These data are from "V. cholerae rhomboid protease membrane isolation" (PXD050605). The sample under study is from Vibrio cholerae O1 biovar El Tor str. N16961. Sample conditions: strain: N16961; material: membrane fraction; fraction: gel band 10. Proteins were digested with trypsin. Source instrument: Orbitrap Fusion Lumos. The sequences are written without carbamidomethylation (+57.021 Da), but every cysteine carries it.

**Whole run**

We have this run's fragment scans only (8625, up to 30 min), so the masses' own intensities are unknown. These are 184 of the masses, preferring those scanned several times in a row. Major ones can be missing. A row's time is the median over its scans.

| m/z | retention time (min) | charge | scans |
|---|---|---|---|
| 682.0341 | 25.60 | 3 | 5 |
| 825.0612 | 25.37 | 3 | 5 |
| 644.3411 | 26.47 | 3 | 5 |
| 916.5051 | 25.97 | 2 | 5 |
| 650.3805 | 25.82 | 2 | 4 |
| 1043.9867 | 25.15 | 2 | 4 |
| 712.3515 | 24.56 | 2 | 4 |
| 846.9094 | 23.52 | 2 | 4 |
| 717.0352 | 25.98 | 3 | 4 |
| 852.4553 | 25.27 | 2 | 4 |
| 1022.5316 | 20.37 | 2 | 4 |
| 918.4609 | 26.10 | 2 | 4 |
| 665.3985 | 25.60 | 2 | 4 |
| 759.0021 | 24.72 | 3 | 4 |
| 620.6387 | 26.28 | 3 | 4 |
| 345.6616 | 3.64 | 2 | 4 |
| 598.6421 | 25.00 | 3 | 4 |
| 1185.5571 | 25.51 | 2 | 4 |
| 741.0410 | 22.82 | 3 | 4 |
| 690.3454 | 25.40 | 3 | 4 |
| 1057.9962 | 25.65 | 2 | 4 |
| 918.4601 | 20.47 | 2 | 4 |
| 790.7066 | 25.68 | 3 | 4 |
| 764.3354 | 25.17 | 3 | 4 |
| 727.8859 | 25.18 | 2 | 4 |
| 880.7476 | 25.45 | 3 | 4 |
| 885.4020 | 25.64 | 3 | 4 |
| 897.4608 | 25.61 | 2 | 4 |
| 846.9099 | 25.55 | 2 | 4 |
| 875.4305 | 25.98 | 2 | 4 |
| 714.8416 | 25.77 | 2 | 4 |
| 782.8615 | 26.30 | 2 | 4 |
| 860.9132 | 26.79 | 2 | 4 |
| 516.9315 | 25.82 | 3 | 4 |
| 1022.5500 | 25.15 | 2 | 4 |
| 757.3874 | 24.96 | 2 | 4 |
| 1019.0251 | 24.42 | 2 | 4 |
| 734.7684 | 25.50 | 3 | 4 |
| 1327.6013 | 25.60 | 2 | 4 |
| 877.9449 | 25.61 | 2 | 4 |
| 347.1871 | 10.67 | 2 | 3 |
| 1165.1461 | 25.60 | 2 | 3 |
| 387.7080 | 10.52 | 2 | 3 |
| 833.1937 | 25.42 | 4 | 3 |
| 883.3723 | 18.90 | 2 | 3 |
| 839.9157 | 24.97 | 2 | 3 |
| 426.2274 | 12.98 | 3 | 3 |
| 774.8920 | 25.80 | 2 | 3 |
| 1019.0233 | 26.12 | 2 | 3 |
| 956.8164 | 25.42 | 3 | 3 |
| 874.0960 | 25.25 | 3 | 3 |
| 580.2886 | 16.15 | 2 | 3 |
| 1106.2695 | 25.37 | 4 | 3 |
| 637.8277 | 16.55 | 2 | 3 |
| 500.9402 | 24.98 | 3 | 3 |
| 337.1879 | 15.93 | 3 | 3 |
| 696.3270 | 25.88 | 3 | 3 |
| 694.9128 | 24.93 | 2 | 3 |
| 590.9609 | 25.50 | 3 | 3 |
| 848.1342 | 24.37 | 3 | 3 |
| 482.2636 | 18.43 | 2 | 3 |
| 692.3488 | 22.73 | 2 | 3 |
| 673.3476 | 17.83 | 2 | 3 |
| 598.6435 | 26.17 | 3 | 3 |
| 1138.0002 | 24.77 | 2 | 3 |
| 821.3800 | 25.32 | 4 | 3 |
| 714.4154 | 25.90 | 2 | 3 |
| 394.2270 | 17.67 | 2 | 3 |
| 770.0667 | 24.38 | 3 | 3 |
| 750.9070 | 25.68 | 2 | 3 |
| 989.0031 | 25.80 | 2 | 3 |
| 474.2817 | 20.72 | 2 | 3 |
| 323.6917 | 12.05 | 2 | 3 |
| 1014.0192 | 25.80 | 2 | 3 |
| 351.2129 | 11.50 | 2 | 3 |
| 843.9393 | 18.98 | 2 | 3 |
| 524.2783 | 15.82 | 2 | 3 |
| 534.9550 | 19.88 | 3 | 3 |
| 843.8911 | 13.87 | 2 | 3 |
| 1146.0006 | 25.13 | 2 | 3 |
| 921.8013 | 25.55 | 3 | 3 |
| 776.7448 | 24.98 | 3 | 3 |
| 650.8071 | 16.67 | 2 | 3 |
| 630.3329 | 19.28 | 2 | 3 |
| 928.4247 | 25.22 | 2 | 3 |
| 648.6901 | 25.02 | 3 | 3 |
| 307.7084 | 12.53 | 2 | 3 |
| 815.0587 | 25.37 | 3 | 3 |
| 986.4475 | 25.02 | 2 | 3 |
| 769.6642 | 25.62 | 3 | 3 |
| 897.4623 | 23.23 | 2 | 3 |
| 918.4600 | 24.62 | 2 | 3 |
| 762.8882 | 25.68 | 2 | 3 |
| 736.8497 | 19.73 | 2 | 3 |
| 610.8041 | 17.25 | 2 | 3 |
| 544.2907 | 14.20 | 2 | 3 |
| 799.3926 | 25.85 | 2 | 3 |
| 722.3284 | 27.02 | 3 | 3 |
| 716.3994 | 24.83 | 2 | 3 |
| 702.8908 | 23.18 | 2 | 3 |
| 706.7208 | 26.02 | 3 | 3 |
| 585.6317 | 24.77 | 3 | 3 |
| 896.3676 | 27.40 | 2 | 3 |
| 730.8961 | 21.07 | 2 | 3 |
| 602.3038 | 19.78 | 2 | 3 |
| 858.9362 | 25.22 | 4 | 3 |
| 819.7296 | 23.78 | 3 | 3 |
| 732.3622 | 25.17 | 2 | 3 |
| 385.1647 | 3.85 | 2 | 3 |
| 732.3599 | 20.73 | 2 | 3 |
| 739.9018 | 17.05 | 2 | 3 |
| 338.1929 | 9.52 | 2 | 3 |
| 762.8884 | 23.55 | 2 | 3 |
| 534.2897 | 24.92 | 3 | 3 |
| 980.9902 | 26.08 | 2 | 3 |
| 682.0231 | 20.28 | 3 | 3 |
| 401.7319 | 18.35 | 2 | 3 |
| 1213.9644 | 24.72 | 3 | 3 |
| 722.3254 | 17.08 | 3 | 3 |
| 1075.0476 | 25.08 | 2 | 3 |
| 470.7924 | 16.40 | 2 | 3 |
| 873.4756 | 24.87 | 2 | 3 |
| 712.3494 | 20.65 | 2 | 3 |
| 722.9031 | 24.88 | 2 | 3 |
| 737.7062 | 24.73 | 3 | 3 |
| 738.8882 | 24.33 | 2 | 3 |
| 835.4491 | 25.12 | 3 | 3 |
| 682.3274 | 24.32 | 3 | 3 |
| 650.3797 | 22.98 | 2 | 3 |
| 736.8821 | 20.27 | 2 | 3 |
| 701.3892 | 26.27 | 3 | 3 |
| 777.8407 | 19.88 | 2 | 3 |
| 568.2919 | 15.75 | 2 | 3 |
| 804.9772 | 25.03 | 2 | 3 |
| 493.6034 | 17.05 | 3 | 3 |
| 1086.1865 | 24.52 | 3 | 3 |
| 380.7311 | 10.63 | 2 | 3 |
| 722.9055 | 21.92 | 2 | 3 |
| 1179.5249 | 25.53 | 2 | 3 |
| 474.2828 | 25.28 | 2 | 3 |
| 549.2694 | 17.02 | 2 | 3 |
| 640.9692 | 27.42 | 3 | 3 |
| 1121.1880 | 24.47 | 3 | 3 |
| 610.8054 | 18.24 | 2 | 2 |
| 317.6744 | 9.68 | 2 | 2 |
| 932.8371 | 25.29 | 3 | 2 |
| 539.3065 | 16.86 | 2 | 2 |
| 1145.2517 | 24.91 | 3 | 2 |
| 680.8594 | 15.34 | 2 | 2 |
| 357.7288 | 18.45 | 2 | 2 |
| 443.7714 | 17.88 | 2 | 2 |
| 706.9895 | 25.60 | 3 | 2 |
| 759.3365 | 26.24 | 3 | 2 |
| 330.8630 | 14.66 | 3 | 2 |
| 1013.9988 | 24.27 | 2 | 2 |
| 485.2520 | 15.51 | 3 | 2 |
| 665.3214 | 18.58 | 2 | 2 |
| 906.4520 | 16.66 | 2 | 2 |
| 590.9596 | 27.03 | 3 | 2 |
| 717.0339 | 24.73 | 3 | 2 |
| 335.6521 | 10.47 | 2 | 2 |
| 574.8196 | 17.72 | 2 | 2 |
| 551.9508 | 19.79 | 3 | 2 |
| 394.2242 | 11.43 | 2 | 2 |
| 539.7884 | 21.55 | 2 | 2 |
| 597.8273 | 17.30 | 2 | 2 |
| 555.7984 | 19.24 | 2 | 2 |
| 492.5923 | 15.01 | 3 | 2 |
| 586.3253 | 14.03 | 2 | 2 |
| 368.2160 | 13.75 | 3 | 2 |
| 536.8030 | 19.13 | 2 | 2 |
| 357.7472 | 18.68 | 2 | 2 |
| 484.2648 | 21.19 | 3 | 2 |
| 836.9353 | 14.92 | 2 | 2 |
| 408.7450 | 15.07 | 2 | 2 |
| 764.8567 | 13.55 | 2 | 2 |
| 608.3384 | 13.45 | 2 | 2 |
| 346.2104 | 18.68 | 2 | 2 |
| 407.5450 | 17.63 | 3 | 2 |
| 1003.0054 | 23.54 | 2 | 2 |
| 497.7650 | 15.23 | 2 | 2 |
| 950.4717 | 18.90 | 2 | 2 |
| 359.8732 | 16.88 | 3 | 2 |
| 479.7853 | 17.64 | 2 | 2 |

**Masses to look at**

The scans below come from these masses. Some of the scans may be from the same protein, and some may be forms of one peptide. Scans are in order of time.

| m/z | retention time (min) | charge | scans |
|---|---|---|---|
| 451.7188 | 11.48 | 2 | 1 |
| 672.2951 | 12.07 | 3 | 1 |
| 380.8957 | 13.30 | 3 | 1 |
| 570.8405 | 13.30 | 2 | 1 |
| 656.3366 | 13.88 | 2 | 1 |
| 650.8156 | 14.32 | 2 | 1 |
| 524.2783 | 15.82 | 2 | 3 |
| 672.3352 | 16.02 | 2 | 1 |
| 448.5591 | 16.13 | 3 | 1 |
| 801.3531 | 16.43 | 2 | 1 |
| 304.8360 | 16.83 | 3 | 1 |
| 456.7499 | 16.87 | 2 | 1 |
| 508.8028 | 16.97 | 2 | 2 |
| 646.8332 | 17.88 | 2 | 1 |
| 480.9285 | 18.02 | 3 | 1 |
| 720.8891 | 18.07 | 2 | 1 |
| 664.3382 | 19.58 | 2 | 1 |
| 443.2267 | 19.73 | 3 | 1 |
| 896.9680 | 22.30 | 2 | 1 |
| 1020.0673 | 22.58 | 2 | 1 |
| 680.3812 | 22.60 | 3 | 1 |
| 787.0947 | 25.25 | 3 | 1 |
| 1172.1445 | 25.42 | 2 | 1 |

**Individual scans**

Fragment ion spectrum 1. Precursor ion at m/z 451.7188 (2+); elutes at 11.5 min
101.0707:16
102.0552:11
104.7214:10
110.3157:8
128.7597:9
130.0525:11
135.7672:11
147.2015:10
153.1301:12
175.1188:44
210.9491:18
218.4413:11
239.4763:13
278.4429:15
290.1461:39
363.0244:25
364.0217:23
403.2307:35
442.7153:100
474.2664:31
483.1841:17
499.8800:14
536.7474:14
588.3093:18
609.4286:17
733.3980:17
Suggested sequence: QGENAIDR (secure, 99%)
From: P-type Zn(2+) transporter (VC_1033, Q9KT72)
Fragment assignments: y1 at 175.1188, y2 at 290.1461, y3 at 403.2307, y4 at 474.2664, y5 at 588.3093, b5-NH3 at 483.1841, a1 at 101.0707, precursor-H2O^2+ at 442.7153, immonium E at 102.0552

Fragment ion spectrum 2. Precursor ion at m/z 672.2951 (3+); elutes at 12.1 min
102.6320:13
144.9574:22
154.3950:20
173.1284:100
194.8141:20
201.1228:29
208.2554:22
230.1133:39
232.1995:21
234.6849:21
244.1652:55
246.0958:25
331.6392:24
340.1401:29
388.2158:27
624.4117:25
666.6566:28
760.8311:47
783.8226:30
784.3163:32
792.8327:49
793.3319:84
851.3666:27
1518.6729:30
Suggested sequence: SLTQPM[Oxidation]HSHQTSCDGSPK as its M+1 isotope (favoured, 80%)
From: P-type Zn(2+) transporter (VC_1033, Q9KT72), if the peptide is right
Fragment assignments: y2 at 244.1652, y4 at 388.2158, y8 at 851.3666, y14^2+ at 792.8327, b2 at 201.1228, y14-CH4SO^2+ at 760.8311, y14-H2O^2+ at 783.8226, y14-NH3^2+ at 784.3163, a2 at 173.1284, int(TQ) at 230.1133, y14^2+ isotope at 793.3319

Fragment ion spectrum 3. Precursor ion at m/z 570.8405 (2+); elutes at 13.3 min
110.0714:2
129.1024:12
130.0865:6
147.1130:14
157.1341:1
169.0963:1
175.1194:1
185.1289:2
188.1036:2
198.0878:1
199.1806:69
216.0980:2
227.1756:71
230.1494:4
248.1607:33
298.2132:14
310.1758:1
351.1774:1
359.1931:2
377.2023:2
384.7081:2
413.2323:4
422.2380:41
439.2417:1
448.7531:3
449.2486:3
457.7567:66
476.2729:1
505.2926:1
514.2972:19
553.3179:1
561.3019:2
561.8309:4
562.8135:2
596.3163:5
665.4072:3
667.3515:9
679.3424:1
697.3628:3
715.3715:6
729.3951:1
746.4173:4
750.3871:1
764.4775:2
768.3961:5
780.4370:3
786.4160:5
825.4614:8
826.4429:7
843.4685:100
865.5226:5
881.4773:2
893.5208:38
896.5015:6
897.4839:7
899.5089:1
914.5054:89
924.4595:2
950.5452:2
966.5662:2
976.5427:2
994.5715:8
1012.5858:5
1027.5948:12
Suggested sequence: LLAPNRVETK (secure, 99%)
From: P-type Zn(2+) transporter (VC_1033, Q9KT72)
Fragment assignments: y1 at 147.1130, y2 at 248.1607, y3 at 377.2023, y4 at 476.2729, y6 at 746.4173, y7 at 843.4685, y7^2+ at 422.2380, y8 at 914.5054, y8^2+ at 457.7567, y9 at 1027.5948, y9^2+ at 514.2972, b2 at 227.1756, b3 at 298.2132, b6 at 665.4072, b7 at 764.4775, b8 at 893.5208, b9 at 994.5715, y1-H2O at 129.1024, y1-NH3 at 130.0865, y2-H2O at 230.1494, y3-H2O at 359.1931, y6-NH3 at 729.3951, y7-H2O at 825.4614, y7-NH3 at 826.4429, y7-H2O^2+ at 413.2323, y8-H2O at 896.5015, y8-NH3 at 897.4839, y8-H2O^2+ at 448.7531, y9-H2O^2+ at 505.2926, a2 at 199.1806, a8 at 865.5226, precursor-H2O^2+ at 561.8309, int(LA-CO) at 157.1341, int(AP) at 169.0963, int(LA) at 185.1289, int(APNR) at 439.2417, int(PNRVE) at 596.3163, int(PNRVET) at 697.3628

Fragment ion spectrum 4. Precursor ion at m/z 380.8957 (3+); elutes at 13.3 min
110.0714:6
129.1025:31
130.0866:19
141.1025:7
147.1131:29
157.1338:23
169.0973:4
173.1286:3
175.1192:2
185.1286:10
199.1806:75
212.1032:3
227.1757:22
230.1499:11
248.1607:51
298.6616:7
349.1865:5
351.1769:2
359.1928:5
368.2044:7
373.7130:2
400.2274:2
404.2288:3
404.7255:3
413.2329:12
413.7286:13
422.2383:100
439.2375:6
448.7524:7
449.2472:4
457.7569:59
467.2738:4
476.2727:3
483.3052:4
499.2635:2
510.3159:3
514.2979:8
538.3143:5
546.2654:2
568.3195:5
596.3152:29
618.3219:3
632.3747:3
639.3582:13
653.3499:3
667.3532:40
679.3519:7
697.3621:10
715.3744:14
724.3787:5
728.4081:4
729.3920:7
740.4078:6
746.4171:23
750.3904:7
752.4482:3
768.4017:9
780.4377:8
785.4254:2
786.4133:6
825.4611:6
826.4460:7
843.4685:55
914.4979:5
Same neutral mass as scan 3, at another charge and at about the same time. Recurring here: scan 3's y2, y4, y6, y7, y7^2+, y8, y8^2+ and y9^2+.
Suggested sequence: LLAPNRVETK (secure, 99%)
From: P-type Zn(2+) transporter (VC_1033, Q9KT72)
Fragment assignments: y1 at 147.1131, y2 at 248.1607, y4 at 476.2727, y5 at 632.3747, y6 at 746.4171, y6^2+ at 373.7130, y7 at 843.4685, y7^2+ at 422.2383, y8 at 914.4979, y8^2+ at 457.7569, y9^2+ at 514.2979, b2 at 227.1757, y1-H2O at 129.1025, y1-NH3 at 130.0866, y2-H2O at 230.1499, y3-H2O at 359.1928, y6-H2O at 728.4081, y6-NH3 at 729.3920, y7-H2O at 825.4611, y7-NH3 at 826.4460, y7-H2O^2+ at 413.2329, y7-NH3^2+ at 413.7286, y8-H2O^2+ at 448.7524, y8-NH3^2+ at 449.2472, a2 at 199.1806, int(AP-CO) at 141.1025, int(LA-CO) at 157.1338, int(AP) at 169.0973, int(LA) at 185.1286, int(PN) at 212.1032, int(PNR) at 368.2044, int(PNRV) at 467.2738, int(NRVE) at 499.2635, int(PNRVE) at 596.3152, int(PNRVET) at 697.3621

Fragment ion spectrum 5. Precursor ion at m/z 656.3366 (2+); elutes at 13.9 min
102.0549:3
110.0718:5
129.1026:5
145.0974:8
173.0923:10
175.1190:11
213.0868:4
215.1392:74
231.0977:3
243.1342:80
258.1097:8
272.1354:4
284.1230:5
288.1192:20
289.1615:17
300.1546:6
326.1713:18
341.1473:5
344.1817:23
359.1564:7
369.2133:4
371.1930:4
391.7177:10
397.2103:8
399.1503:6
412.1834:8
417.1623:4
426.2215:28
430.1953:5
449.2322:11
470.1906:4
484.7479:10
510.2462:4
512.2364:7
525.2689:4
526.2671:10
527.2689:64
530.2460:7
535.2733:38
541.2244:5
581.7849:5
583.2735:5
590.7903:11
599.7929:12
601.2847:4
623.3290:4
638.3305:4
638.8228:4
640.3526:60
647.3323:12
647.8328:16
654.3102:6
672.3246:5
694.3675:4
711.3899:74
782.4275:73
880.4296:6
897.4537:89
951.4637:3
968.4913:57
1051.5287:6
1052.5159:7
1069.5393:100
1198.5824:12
Suggested sequence: LETADAALTHNR (secure, 99%)
From: P-type Zn(2+) transporter (VC_1033, Q9KT72)
Fragment assignments: y1 at 175.1190, y2 at 289.1615, y3 at 426.2215, y4 at 527.2689, y5 at 640.3526, y6 at 711.3899, y7 at 782.4275, y7^2+ at 391.7177, y8 at 897.4537, y8^2+ at 449.2322, y9 at 968.4913, y9^2+ at 484.7479, y10 at 1069.5393, y10^2+ at 535.2733, y11 at 1198.5824, y11^2+ at 599.7929, b2 at 243.1342, b3 at 344.1817, b5 at 530.2460, b6 at 601.2847, b7 at 672.3246, y2-NH3 at 272.1354, y4-NH3 at 510.2462, y5-NH3 at 623.3290, y6-NH3 at 694.3675, y8-NH3 at 880.4296, y9-NH3 at 951.4637, y10-H2O at 1051.5287, y10-NH3 at 1052.5159, y10-H2O^2+ at 526.2671, y11-H2O^2+ at 590.7903, b3-H2O at 326.1713, b4-H2O at 397.2103, b5-H2O at 512.2364, b6-H2O at 583.2735, b7-H2O at 654.3102, a2 at 215.1392, precursor-H2O^2+ at 647.3323, int(TA-CO) at 145.0974, int(TA) at 173.0923, int(ET-H2O) at 213.0868, int(ET) at 231.0977, int(ADA) at 258.1097, int(TAD) at 288.1192, int(TADA) at 359.1564, int(DAAL) at 371.1930, int(ETAD) at 417.1623, immonium E at 102.0549, immonium H at 110.0718, precursor-H2O^2+ isotope at 647.8328

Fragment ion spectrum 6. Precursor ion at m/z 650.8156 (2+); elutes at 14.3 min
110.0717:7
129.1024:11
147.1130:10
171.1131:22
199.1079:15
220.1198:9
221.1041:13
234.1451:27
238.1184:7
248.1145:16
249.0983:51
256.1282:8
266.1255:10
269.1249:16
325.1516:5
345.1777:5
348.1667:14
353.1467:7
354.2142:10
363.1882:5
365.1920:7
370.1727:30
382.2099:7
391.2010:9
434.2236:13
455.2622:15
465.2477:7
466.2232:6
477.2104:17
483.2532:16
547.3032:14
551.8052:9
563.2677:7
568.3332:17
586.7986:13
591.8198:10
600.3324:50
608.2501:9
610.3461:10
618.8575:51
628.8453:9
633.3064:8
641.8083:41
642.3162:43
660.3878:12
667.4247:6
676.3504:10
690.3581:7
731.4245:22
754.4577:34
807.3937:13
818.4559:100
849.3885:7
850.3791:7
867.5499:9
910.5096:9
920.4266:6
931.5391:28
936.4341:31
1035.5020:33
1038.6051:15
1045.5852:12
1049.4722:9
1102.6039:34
Suggested sequence: QHVEMLEAESK (secure, 99%)
From: P-type Zn(2+) transporter (VC_1033, Q9KT72)
Fragment assignments: y1 at 147.1130, y2 at 234.1451, y3 at 363.1882, y4 at 434.2236, y5 at 563.2677, y6 at 676.3504, y7 at 807.3937, y8 at 936.4341, y9 at 1035.5020, b2 at 266.1255, b3 at 365.1920, y1-H2O at 129.1024, y3-H2O at 345.1777, b2-H2O at 248.1145, b2-NH3 at 249.0983, b3-NH3 at 348.1667, b4-NH3 at 477.2104, b5-NH3 at 608.2501, b7-H2O at 849.3885, b7-NH3 at 850.3791, b8-H2O at 920.4266, b9-H2O at 1049.4722, precursor-H2O^2+ at 641.8083, immonium H at 110.0717
Probably co-isolated: TPGNISAIRPM[Oxidation]K (2+, m/z 650.86): b2 at 199.1079, b3 at 256.1282, b4 at 370.1727, y3 at 391.2010, b5 at 483.2532, y4 at 547.3032, y5 at 660.3878, y6 at 731.4245, y7 at 818.4559, b9 at 910.5096, y8 at 931.5391, y9 at 1045.5852, y10 at 1102.6039

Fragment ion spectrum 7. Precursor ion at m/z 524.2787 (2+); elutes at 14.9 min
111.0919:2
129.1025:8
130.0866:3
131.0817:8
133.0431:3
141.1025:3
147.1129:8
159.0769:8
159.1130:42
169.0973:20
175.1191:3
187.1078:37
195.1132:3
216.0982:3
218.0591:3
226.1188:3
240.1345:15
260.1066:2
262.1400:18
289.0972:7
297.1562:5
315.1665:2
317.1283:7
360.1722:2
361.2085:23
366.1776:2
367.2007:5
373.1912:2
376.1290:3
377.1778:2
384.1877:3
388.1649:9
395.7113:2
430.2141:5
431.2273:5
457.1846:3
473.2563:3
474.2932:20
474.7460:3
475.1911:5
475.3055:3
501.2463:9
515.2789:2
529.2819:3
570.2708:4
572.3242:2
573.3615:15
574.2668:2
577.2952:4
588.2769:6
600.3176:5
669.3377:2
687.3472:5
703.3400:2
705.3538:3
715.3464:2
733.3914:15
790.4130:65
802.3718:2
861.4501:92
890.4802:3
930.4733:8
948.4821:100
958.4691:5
Suggested sequence: VSAGCVIVDK (secure, 99%)
From: P-type Zn(2+) transporter (VC_1033, Q9KT72)
Fragment assignments: y1 at 147.1129, y2 at 262.1400, y3 at 361.2085, y4 at 474.2932, y5 at 573.3615, y6 at 733.3914, y6^2+ at 367.2007, y7 at 790.4130, y7^2+ at 395.7113, y8 at 861.4501, y8^2+ at 431.2273, y9 at 948.4821, y9^2+ at 474.7460, b2 at 187.1078, b4 at 315.1665, b6 at 574.2668, b7 at 687.3472, y1-H2O at 129.1025, y1-NH3 at 130.0866, y9-H2O at 930.4733, b2-H2O at 169.0973, b3-H2O at 240.1345, b4-H2O at 297.1562, b5-H2O at 457.1846, b7-H2O at 669.3377, a2 at 159.1130, precursor-H2O^2+ at 515.2789, int(SA-CO) at 131.0817, int(SA) at 159.0769, int(SAG) at 216.0982, int(GC) at 218.0591, int(CV) at 260.1066, int(AGC) at 289.0972, int(GCV) at 317.1283, int(CVI) at 373.1912, int(SAGC) at 376.1290, int(AGCV) at 388.1649, int(GCVI) at 430.2141, immonium C(cam) at 133.0431

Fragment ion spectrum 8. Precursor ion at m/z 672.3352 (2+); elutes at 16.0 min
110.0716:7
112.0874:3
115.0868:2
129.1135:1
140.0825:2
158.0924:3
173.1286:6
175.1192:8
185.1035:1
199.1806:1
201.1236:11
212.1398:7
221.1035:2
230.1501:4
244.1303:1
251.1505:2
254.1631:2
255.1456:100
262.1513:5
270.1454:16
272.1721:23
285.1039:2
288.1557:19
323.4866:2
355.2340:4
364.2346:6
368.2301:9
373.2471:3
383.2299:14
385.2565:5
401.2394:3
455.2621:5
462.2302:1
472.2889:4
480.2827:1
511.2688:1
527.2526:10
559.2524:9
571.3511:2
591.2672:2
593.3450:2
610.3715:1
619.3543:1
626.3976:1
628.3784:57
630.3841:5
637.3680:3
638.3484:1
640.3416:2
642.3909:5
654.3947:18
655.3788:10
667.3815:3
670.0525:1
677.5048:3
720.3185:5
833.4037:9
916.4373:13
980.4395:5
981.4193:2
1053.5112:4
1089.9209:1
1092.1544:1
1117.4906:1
Suggested sequence: ILHM[Oxidation]IEEAESR (probable, 90%)
From: P-type Zn(2+) transporter (VC_1033, Q9KT72)
Fragment assignments: y1 at 175.1192, y2 at 262.1513, y4 at 462.2302, y5 at 591.2672, y6 at 720.3185, y7 at 833.4037, y8 at 980.4395, y9 at 1117.4906, y9^2+ at 559.2524, b3 at 364.2346, b4 at 511.2688, y1-NH3 at 158.0924, y8-CH4SO at 916.4373, y9-CH4SO^2+ at 527.2526, a2 at 199.1806, immonium H at 110.0716, immonium R-NH3 at 112.0874, immonium R at 129.1135

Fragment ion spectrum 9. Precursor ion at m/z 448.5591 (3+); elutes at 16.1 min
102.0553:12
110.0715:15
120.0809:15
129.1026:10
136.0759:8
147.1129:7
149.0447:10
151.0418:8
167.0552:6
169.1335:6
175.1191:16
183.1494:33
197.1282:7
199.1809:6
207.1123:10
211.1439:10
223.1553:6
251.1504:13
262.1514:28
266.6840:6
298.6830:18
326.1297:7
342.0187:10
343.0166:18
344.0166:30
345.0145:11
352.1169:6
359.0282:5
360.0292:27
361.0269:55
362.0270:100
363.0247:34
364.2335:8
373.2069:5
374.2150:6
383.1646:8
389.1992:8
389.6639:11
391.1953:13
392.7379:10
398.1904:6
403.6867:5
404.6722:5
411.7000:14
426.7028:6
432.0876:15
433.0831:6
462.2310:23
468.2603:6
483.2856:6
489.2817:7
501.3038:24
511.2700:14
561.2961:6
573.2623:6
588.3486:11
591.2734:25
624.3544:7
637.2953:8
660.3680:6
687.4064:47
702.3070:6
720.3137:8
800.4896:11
The same neutral mass as scan 8, at another charge and at about the same time. The peaks in common include scan 8's b3, b4, y1, y2, y4, y5 and y6.
Suggested sequence: ILHM[Oxidation]IEEAESR (secure, 99%)
From: P-type Zn(2+) transporter (VC_1033, Q9KT72)
Fragment assignments: y1 at 175.1191, y2 at 262.1514, y3 at 391.1953, y4 at 462.2310, y5 at 591.2734, y6 at 720.3137, b3 at 364.2335, b4 at 511.2700, b5 at 624.3544, y5-H2O at 573.2623, y6-H2O at 702.3070, a2 at 199.1809, immonium E at 102.0553, immonium H at 110.0715

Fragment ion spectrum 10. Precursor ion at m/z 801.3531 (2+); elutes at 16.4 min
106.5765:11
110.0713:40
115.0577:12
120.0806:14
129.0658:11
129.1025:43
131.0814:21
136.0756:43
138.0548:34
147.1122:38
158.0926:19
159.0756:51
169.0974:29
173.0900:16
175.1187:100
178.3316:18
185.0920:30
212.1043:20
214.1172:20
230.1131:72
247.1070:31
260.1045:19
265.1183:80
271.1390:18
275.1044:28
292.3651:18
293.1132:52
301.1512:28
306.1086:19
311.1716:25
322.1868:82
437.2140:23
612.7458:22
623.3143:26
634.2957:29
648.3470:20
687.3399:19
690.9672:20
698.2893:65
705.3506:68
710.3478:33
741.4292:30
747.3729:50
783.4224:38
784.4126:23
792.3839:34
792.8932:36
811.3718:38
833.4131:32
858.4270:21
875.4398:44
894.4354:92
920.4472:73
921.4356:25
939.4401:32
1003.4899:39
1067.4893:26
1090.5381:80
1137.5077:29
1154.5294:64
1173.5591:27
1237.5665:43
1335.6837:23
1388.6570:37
Suggested sequence: SAAAM[Oxidation]SQQLNM[Oxidation]DFR (secure, 99%)
From: P-type Zn(2+) transporter (VC_1033, Q9KT72)
Fragment assignments: y1 at 175.1187, y2 at 322.1868, y3 at 437.2140, y5 at 698.2893, y6 at 811.3718, y7 at 939.4401, y8 at 1067.4893, y9 at 1154.5294, b2 at 159.0756, b3 at 230.1131, b4 at 301.1512, y1-NH3 at 158.0926, y5-CH4SO at 634.2957, y6-CH4SO at 747.3729, y7-CH4SO at 875.4398, y7-H2O at 921.4356, y8-CH4SO at 1003.4899, y9-NH3 at 1137.5077, y10-CH4SO at 1237.5665, b3-H2O at 212.1043, a2 at 131.0814, int(AAA) at 214.1172, int(AM[Oxidation]S) at 306.1086, immonium F at 120.0806

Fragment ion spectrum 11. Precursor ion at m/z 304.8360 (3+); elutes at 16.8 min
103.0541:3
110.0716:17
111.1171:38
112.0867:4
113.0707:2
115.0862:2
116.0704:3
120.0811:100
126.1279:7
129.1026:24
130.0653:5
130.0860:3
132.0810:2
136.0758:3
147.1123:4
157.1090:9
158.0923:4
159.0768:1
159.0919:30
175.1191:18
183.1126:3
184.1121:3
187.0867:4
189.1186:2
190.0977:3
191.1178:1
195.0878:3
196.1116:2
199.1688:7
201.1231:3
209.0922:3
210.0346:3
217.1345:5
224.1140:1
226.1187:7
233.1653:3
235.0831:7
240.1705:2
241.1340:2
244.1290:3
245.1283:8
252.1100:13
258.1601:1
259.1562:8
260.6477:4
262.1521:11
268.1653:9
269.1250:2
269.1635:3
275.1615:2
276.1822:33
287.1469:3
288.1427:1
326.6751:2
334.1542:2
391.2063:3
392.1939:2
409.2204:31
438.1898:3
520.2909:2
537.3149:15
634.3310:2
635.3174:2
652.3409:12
Suggested sequence: FLDKFSR (secure, 99%)
From: P-type Zn(2+) transporter (VC_1033, Q9KT72)
Fragment assignments: y1 at 175.1191, y2 at 262.1521, y3 at 409.2204, y4 at 537.3149, y4^2+ at 269.1635, y5 at 652.3409, y5^2+ at 326.6751, y1-H2O at 157.1090, y1-NH3 at 158.0923, y2-NH3 at 245.1283, y3-H2O at 391.2063, y3-NH3 at 392.1939, y3-H2O^2+ at 196.1116, y4-NH3 at 520.2909, y4-NH3^2+ at 260.6477, y5-NH3 at 635.3174, b4-NH3^2+ at 244.1290, b5-NH3 at 634.3310, a2 at 233.1653, immonium R-NH3 at 112.0867, immonium F at 120.0811

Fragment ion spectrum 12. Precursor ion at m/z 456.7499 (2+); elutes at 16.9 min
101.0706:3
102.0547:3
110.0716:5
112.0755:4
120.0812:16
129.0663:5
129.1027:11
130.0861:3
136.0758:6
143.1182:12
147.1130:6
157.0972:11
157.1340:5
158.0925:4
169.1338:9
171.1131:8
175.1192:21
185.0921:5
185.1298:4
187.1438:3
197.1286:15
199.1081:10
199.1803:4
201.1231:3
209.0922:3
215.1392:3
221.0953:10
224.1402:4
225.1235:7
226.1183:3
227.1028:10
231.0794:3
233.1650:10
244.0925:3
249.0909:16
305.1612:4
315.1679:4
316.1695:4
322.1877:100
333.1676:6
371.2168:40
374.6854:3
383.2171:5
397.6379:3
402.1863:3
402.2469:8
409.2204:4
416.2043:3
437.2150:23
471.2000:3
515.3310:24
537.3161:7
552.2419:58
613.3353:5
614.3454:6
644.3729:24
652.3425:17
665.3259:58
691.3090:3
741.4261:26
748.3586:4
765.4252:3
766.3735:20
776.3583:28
Same neutral mass as scan 11, at another charge and at about the same time. The peaks in common include scan 11's y1, y3, y4 and y5.
Suggested sequence: FLDKFSR (probable, 90%)
From: P-type Zn(2+) transporter (VC_1033, Q9KT72)
Fragment assignments: y1 at 175.1192, y3 at 409.2204, y4 at 537.3161, y5 at 652.3425, y6 at 765.4252, y6^2+ at 383.2171, y1-NH3 at 158.0925, a2 at 233.1650, immonium F at 120.0812
Probably co-isolated: VAPEINLR (2+, m/z 456.27): b2 at 171.1131, y3 at 402.2469, y4 at 515.3310, y5 at 644.3729, y6 at 741.4261

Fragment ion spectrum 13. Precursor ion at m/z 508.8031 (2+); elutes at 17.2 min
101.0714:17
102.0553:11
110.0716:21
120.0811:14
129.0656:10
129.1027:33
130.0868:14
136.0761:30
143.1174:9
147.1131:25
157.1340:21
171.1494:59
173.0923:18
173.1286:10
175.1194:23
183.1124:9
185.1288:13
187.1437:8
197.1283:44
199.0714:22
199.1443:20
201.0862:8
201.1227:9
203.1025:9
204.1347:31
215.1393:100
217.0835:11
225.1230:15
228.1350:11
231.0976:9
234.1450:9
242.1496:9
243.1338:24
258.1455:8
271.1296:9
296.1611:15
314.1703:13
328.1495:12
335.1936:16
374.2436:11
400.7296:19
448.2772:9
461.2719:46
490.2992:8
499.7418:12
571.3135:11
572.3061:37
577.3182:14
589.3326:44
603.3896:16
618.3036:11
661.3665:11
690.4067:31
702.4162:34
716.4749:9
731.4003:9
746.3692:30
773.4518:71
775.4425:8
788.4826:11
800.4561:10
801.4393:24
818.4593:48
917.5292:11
Suggested sequence: VVQIEITSK (secure, 99%)
From: P-type Zn(2+) transporter (VC_1033, Q9KT72)
Fragment assignments: y1 at 147.1131, y2 at 234.1450, y3 at 335.1936, y4 at 448.2772, y5 at 577.3182, y6 at 690.4067, y7 at 818.4593, y8 at 917.5292, b2 at 199.1443, y1-H2O at 129.1027, y1-NH3 at 130.0868, y7-H2O at 800.4561, y7-NH3 at 801.4393, y7-H2O^2+ at 400.7296, a2 at 171.1494, immonium Q at 101.0714, immonium E at 102.0553
Probably co-isolated: EIALQSGLGK (2+, m/z 508.29): y2 at 204.1347, b2 at 243.1338, b3 at 314.1703, y5 at 461.2719, y6 at 589.3326, y7 at 702.4162, y8 at 773.4518

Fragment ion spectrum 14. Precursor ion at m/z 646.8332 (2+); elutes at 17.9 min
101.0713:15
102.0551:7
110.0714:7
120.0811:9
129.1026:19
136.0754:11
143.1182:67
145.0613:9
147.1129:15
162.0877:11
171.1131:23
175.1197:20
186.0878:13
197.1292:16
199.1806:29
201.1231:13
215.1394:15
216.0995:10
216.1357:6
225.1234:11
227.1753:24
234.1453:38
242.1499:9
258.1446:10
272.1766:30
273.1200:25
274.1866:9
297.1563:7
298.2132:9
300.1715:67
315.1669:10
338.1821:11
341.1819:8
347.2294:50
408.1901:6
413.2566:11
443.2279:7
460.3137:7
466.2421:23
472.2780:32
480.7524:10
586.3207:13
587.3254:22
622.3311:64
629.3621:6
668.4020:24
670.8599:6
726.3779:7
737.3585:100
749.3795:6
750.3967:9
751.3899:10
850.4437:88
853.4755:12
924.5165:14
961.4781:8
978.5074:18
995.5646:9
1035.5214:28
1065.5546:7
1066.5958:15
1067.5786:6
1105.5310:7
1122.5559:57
Suggested sequence: GISGQIDGVQYR (secure, 99%)
From: P-type Zn(2+) transporter (VC_1033, Q9KT72)
Fragment assignments: y1 at 175.1197, y2 at 338.1821, y3 at 466.2421, y5 at 622.3311, y6 at 737.3585, y7 at 850.4437, y8 at 978.5074, y9 at 1035.5214, y10 at 1122.5559, b2 at 171.1131, b3 at 258.1446, b4 at 315.1669, b5 at 443.2279, y8-NH3 at 961.4781, y8-H2O^2+ at 480.7524, y10-NH3 at 1105.5310, b4-H2O at 297.1563, a2 at 143.1182, int(SG) at 145.0613, int(GQ) at 186.0878, int(IS) at 201.1231, int(QI) at 242.1499, int(SGQ) at 273.1200, immonium Q at 101.0713, immonium Y at 136.0754

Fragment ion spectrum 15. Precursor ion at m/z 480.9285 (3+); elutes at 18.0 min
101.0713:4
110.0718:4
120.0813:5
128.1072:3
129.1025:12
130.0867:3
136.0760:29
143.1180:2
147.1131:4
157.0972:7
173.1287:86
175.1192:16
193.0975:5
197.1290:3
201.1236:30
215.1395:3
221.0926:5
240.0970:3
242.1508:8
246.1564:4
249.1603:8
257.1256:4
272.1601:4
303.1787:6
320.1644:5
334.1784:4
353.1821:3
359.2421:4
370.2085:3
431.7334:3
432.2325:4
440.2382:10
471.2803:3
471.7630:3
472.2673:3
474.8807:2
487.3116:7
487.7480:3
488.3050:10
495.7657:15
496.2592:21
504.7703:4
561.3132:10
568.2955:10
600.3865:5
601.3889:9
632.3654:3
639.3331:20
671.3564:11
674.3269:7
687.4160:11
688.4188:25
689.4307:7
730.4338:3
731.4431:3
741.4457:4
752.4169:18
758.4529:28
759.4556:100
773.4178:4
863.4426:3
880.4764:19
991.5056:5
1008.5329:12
Suggested sequence: VGYIQQLAQHQR (secure, 99%)
From: P-type Zn(2+) transporter (VC_1033, Q9KT72)
Fragment assignments: y1 at 175.1192, y2 at 303.1787, y3 at 440.2382, y4 at 568.2955, y5 at 639.3331, y6 at 752.4169, y7 at 880.4764, y8 at 1008.5329, y8^2+ at 504.7703, y11^2+ at 671.3564, b2 at 157.0972, b3 at 320.1644, y7-NH3 at 863.4426, y7-NH3^2+ at 432.2325, y8-NH3 at 991.5056, y8-NH3^2+ at 496.2592, a2 at 129.1025, int(GYI) at 334.1784, int(IQQ) at 370.2085, immonium Q at 101.0713, immonium H at 110.0718, immonium Y at 136.0760
Probably co-isolated: SIASIQLAR (2+, m/z 479.79): b2 at 201.1236, y2 at 246.1564, b3 at 272.1601, y3 at 359.2421, y5 at 600.3865, y6 at 687.4160, y7 at 758.4529

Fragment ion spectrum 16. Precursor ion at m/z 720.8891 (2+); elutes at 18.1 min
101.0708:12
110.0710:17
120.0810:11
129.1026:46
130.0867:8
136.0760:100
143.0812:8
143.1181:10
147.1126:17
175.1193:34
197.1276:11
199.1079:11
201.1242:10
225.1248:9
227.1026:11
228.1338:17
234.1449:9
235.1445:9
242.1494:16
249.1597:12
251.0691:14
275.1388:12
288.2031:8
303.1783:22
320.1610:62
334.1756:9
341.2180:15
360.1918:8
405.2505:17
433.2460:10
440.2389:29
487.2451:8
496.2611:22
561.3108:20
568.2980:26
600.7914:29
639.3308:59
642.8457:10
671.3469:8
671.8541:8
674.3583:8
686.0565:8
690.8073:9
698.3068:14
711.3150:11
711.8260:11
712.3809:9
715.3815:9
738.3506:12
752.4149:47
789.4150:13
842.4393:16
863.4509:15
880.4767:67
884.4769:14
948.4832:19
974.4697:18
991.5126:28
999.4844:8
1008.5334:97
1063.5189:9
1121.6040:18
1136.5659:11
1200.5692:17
The same neutral mass as scan 15, at another charge and at about the same time. Shared peaks include that scan's y2, y3, y4, y5, y6, y7, y8 and y11^2+.
Suggested sequence: VGYIQQLAQHQR (secure, 99%)
From: P-type Zn(2+) transporter (VC_1033, Q9KT72)
Fragment assignments: y1 at 175.1193, y2 at 303.1783, y3 at 440.2389, y4 at 568.2980, y5 at 639.3308, y6 at 752.4149, y7 at 880.4767, y8 at 1008.5334, y9 at 1121.6040, y10^2+ at 642.8457, y11^2+ at 671.3469, b3 at 320.1610, b4 at 433.2460, b5 at 561.3108, y7-NH3 at 863.4509, y8-NH3 at 991.5126, y8-NH3^2+ at 496.2611, a2 at 129.1026, a4 at 405.2505, precursor-NH3^2+ at 712.3809, int(IQ) at 242.1494, int(GYI) at 334.1756, immonium Q at 101.0708, immonium H at 110.0710, immonium Y at 136.0760, y11^2+ isotope at 671.8541

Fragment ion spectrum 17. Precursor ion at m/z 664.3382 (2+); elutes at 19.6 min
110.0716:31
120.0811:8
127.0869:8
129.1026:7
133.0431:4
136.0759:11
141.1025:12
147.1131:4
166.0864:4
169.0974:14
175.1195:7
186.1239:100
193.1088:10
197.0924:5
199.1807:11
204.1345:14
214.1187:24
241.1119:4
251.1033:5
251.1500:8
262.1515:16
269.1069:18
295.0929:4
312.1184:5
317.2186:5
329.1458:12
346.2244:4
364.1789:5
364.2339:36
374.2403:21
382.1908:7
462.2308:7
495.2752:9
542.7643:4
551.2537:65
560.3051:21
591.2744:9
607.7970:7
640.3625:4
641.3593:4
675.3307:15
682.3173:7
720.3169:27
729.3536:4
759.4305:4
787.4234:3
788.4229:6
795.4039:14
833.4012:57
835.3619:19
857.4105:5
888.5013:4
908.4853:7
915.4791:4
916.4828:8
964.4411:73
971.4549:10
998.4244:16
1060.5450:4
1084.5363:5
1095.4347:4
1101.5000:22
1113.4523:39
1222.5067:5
Against scan 9, the neutral mass is about 15.99 Da lighter. Shared peaks include scan 9's b3, y1, y2, y4, y5 and y6. Moved by the same mass: scan 9's b4 to 495.2752.
Suggested sequence: ILHMIEEAESR (secure, 99%)
From: P-type Zn(2+) transporter (VC_1033, Q9KT72)
Fragment assignments: y1 at 175.1195, y2 at 262.1515, y4 at 462.2308, y5 at 591.2744, y6 at 720.3169, y7 at 833.4012, y8 at 964.4411, y9 at 1101.5000, y9^2+ at 551.2537, y10^2+ at 607.7970, b3 at 364.2339, b4 at 495.2752, b3-H2O at 346.2244, a2 at 199.1807, int(HM-CO) at 241.1119, int(LH) at 251.1500, int(HM) at 269.1069, int(LHM) at 382.1908, immonium H at 110.0716
Probably co-isolated: RVQDTEQNLIITEYNR (3+, m/z 664.68): y5 at 682.3173, b6 at 729.3536, y6 at 795.4039, b7 at 857.4105, y7 at 908.4853, b8 at 971.4549, b9 at 1084.5363

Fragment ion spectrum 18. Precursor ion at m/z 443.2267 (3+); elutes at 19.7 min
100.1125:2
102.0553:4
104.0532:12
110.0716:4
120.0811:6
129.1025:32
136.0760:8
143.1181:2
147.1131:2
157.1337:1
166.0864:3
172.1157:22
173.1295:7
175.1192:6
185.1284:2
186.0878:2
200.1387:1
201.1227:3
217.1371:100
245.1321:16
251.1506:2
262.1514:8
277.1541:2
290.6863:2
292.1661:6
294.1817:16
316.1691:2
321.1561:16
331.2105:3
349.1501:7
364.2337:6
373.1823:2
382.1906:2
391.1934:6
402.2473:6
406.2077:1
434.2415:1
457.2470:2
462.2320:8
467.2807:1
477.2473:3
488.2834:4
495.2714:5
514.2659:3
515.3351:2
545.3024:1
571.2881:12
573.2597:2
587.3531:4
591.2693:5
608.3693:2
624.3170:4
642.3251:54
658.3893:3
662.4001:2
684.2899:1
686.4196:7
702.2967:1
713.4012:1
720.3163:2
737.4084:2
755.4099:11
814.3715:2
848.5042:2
The same neutral mass as scan 17, at another charge and at about the same time. Recurring here: that scan's b3, b4, y1, y2, y4, y5 and y6.
Suggested sequence: ILHMIEEAESR (secure, 99%)
From: P-type Zn(2+) transporter (VC_1033, Q9KT72)
Fragment assignments: y1 at 175.1192, y2 at 262.1514, y3 at 391.1934, y4 at 462.2320, y5 at 591.2693, y6 at 720.3163, b3 at 364.2337, b4 at 495.2714, b6 at 737.4084, y3-H2O at 373.1823, y5-H2O at 573.2597, y6-H2O at 702.2967, a4 at 467.2807, immonium E at 102.0553, immonium M at 104.0532, immonium H at 110.0716

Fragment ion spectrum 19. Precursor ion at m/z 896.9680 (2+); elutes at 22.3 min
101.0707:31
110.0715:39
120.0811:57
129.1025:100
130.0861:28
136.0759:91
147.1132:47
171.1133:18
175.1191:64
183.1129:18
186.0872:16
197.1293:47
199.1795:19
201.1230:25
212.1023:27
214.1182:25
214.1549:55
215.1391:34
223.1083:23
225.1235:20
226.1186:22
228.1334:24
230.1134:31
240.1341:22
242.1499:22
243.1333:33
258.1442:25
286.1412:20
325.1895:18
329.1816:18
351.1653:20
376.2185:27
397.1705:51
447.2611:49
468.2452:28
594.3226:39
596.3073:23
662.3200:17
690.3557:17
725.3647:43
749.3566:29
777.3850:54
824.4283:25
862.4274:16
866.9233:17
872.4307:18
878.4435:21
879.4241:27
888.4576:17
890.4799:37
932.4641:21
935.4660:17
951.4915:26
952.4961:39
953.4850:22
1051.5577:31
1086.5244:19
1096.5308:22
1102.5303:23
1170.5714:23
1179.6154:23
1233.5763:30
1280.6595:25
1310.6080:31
Suggested sequence: QLGDVTQVQVMFATQK (secure, 99%)
From: P-type Zn(2+) transporter (VC_1033, Q9KT72)
Fragment assignments: y1 at 147.1132, y3 at 376.2185, y4 at 447.2611, y5 at 594.3226, y6 at 725.3647, y7 at 824.4283, y8 at 952.4961, y9 at 1051.5577, y10 at 1179.6154, y11 at 1280.6595, b2 at 242.1499, y1-H2O at 129.1025, y1-NH3 at 130.0861, y2-NH3 at 258.1442, y8-NH3 at 935.4660, b2-NH3 at 225.1235, b4-NH3 at 397.1705, b6-H2O at 596.3073, b9-H2O at 951.4915, a1 at 101.0707, a2 at 214.1549, precursor-NH3^2+ at 888.4576, int(LGD) at 286.1412, int(VTQ) at 329.1816, immonium F at 120.0811

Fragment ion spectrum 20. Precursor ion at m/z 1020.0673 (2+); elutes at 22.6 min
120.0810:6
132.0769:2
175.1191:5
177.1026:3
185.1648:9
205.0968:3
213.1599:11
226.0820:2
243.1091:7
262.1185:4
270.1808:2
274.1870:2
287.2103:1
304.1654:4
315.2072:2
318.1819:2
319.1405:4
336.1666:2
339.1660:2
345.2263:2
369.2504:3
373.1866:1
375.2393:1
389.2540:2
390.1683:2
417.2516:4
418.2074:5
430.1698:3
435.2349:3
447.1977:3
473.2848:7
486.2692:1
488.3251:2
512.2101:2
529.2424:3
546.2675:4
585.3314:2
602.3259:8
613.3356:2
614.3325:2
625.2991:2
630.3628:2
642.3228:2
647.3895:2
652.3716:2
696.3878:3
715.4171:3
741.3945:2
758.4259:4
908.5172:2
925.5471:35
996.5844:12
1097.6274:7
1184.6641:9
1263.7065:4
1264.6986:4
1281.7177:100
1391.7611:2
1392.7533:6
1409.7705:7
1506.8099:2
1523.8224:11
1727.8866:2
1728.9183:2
Suggested sequence: LVVGFNQPSTAPLIEQAVR (secure, 99%)
From: P-type Zn(2+) transporter (VC_1033, Q9KT72)
Fragment assignments: y1 at 175.1191, y2 at 274.1870, y3 at 345.2263, y4 at 473.2848, y5 at 602.3259, y6 at 715.4171, y8 at 925.5471, y9 at 996.5844, y10 at 1097.6274, y11 at 1184.6641, y12 at 1281.7177, y13 at 1409.7705, y14 at 1523.8224, y16 at 1727.8866, b2 at 213.1599, b4 at 369.2504, b6 at 630.3628, b7 at 758.4259, y8-NH3 at 908.5172, y12-H2O at 1263.7065, y12-NH3 at 1264.6986, y13-H2O at 1391.7611, y13-NH3 at 1392.7533, y13-H2O^2+ at 696.3878, y14-NH3 at 1506.8099, b6-NH3 at 613.3356, b7-NH3 at 741.3945, a2 at 185.1648, int(GF-CO) at 177.1026, int(GF) at 205.0968, int(NQ) at 243.1091, int(FN) at 262.1185, int(VGF) at 304.1654, int(GFN) at 319.1405, int(VGFN) at 418.2074, int(GFNQ) at 447.1977, int(PLIEQA) at 652.3716, immonium F at 120.0810

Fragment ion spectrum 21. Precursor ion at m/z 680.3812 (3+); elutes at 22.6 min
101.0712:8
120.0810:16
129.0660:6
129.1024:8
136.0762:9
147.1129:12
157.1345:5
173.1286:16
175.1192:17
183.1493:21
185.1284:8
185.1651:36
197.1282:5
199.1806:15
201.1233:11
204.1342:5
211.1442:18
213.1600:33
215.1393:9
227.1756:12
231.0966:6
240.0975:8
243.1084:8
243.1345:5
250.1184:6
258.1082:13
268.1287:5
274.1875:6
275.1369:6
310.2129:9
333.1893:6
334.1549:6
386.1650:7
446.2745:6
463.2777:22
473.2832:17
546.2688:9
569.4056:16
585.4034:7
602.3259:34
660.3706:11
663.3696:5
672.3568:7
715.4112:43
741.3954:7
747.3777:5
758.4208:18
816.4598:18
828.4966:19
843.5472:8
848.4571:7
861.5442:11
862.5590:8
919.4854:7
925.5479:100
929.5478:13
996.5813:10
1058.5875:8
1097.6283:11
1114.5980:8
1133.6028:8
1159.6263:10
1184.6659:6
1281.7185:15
The same neutral mass as scan 20, at another charge and at about the same time. Recurring here: scan 20's y4, y5, y6, y8, y9, y10, y11 and y12.
Suggested sequence: LVVGFNQPSTAPLIEQAVR (secure, 99%)
From: P-type Zn(2+) transporter (VC_1033, Q9KT72)
Fragment assignments: y1 at 175.1192, y2 at 274.1875, y4 at 473.2832, y5 at 602.3259, y6 at 715.4112, y7 at 828.4966, y8 at 925.5479, y8^2+ at 463.2777, y9 at 996.5813, y10 at 1097.6283, y11 at 1184.6659, y12 at 1281.7185, b2 at 213.1600, b7 at 758.4208, b11 at 1114.5980, b7-NH3 at 741.3954, a2 at 185.1651, int(PL-CO) at 183.1493, int(LI-CO) at 199.1806, int(PL) at 211.1442, int(IE-CO) at 215.1393, int(LI) at 227.1756, int(EQ-H2O) at 240.0975, int(NQ) at 243.1084, int(IE) at 243.1345, int(EQ) at 258.1082, immonium Q at 101.0712, immonium F at 120.0810

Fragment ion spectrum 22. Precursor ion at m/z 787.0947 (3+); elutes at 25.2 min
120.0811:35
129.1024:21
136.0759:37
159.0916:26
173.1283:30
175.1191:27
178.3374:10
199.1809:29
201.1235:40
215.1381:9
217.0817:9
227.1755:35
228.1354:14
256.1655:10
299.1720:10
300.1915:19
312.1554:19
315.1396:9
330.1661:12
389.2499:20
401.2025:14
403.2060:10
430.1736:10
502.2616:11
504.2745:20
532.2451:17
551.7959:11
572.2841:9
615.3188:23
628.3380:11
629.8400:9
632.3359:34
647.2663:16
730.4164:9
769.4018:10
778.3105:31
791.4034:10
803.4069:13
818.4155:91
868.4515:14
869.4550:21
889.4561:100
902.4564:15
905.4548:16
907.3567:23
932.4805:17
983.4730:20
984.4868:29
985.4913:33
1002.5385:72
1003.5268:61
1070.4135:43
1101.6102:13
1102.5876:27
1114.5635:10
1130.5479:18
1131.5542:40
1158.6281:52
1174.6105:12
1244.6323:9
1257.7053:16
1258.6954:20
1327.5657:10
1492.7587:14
Suggested sequence: TVVVM[Oxidation]LASDAVVGVIAWQDTLR (secure, 99%)
From: P-type Zn(2+) transporter (VC_1033, Q9KT72)
Fragment assignments: y1 at 175.1191, y3 at 389.2499, y4 at 504.2745, y5 at 632.3359, y6 at 818.4155, y7 at 889.4561, y8 at 1002.5385, y9 at 1101.6102, y10 at 1158.6281, y11 at 1257.7053, b2 at 201.1235, b3 at 300.1915, b7 at 730.4164, b9 at 932.4805, b10 at 1003.5268, b11 at 1102.5876, y5-NH3 at 615.3188, y6-NH3^2+ at 401.2025, b10-H2O at 985.4913, a2 at 173.1283, int(TL) at 215.1381, int(DT) at 217.0817, int(VVG) at 256.1655, int(DTL-H2O) at 312.1554, int(DTL) at 330.1661, immonium W at 159.0916
Probably co-isolated: ADGWAVGFNLGTVYEMDENNR (3+, m/z 786.69): y3 at 403.2060, b4 at 430.1736, y4 at 532.2451, y6 at 778.3105, y7 at 907.3567, y11 at 1327.5657

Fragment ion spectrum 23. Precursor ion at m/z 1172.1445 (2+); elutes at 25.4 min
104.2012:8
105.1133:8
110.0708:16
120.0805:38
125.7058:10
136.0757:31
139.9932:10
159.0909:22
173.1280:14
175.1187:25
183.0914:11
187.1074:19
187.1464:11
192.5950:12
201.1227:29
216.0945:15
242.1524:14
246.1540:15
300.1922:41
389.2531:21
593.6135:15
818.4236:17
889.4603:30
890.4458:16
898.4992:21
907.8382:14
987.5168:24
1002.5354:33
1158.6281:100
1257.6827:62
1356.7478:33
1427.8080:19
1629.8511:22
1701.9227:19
Compared with scan 22, the neutral mass is about 15.99 Da lighter. Recurring here: that scan's b3, y1, y3, y6, y7, y8, y10 and y11. Shifted by that mass: that scan's b10 to 987.5168.
Suggested sequence: TVVVMLASDAVVGVIAWQDTLR (secure, 99%)
From: P-type Zn(2+) transporter (VC_1033, Q9KT72)
Fragment assignments: y1 at 175.1187, y3 at 389.2531, y6 at 818.4236, y7 at 889.4603, y8 at 1002.5354, y10 at 1158.6281, y11 at 1257.6827, y12 at 1356.7478, y13 at 1427.8080, y15 at 1629.8511, b2 at 201.1227, b3 at 300.1922, b10 at 987.5168, y17-H2O^2+ at 898.4992, a2 at 173.1280, immonium W at 159.0909

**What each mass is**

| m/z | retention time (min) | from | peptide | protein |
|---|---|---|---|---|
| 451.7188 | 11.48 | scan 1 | QGENAIDR | P-type Zn(2+) transporter (Q9KT72) |
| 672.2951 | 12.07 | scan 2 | SLTQPM[Oxidation]HSHQTSCDGSPK as its M+1 isotope (uncertain) | P-type Zn(2+) transporter (Q9KT72), if the peptide is right |
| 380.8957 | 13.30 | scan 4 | LLAPNRVETK | P-type Zn(2+) transporter (Q9KT72) |
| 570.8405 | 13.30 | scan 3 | LLAPNRVETK | P-type Zn(2+) transporter (Q9KT72) |
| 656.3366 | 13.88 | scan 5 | LETADAALTHNR | P-type Zn(2+) transporter (Q9KT72) |
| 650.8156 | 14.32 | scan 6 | QHVEMLEAESK | P-type Zn(2+) transporter (Q9KT72) |
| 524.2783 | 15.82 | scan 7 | VSAGCVIVDK | P-type Zn(2+) transporter (Q9KT72) |
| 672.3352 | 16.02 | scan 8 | ILHM[Oxidation]IEEAESR | P-type Zn(2+) transporter (Q9KT72) |
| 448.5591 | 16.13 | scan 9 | ILHM[Oxidation]IEEAESR | P-type Zn(2+) transporter (Q9KT72) |
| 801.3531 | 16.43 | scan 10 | SAAAM[Oxidation]SQQLNM[Oxidation]DFR | P-type Zn(2+) transporter (Q9KT72) |
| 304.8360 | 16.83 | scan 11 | FLDKFSR | P-type Zn(2+) transporter (Q9KT72) |
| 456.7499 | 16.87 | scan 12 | FLDKFSR | P-type Zn(2+) transporter (Q9KT72) |
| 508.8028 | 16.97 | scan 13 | VVQIEITSK | P-type Zn(2+) transporter (Q9KT72) |
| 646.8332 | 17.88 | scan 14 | GISGQIDGVQYR | P-type Zn(2+) transporter (Q9KT72) |
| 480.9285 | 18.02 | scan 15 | VGYIQQLAQHQR | P-type Zn(2+) transporter (Q9KT72) |
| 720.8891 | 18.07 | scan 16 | VGYIQQLAQHQR | P-type Zn(2+) transporter (Q9KT72) |
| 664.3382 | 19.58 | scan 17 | ILHMIEEAESR | P-type Zn(2+) transporter (Q9KT72) |
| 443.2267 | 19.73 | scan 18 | ILHMIEEAESR | P-type Zn(2+) transporter (Q9KT72) |
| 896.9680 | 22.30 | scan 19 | QLGDVTQVQVMFATQK | P-type Zn(2+) transporter (Q9KT72) |
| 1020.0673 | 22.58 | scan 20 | LVVGFNQPSTAPLIEQAVR | P-type Zn(2+) transporter (Q9KT72) |
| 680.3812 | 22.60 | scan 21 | LVVGFNQPSTAPLIEQAVR | P-type Zn(2+) transporter (Q9KT72) |
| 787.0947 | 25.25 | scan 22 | TVVVM[Oxidation]LASDAVVGVIAWQDTLR | P-type Zn(2+) transporter (Q9KT72) |
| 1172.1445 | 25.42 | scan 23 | TVVVMLASDAVVGVIAWQDTLR | P-type Zn(2+) transporter (Q9KT72) |

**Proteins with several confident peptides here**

- Scans 1, 3, 4, 5, 6, 7, 8, 9, 10, 11, 12, 13, 14, 15, 16, 17, 18, 19, 20, 21, 22 and 23: 14 peptides of P-type Zn(2+) transporter (VC_1033, Q9KT72). These scans cover residues 97-131, 330-367, 374-380, 533-554, 561-593, 620-633, 642-653 and 684-695 of its 768 residues. Scan 2 may belong here too.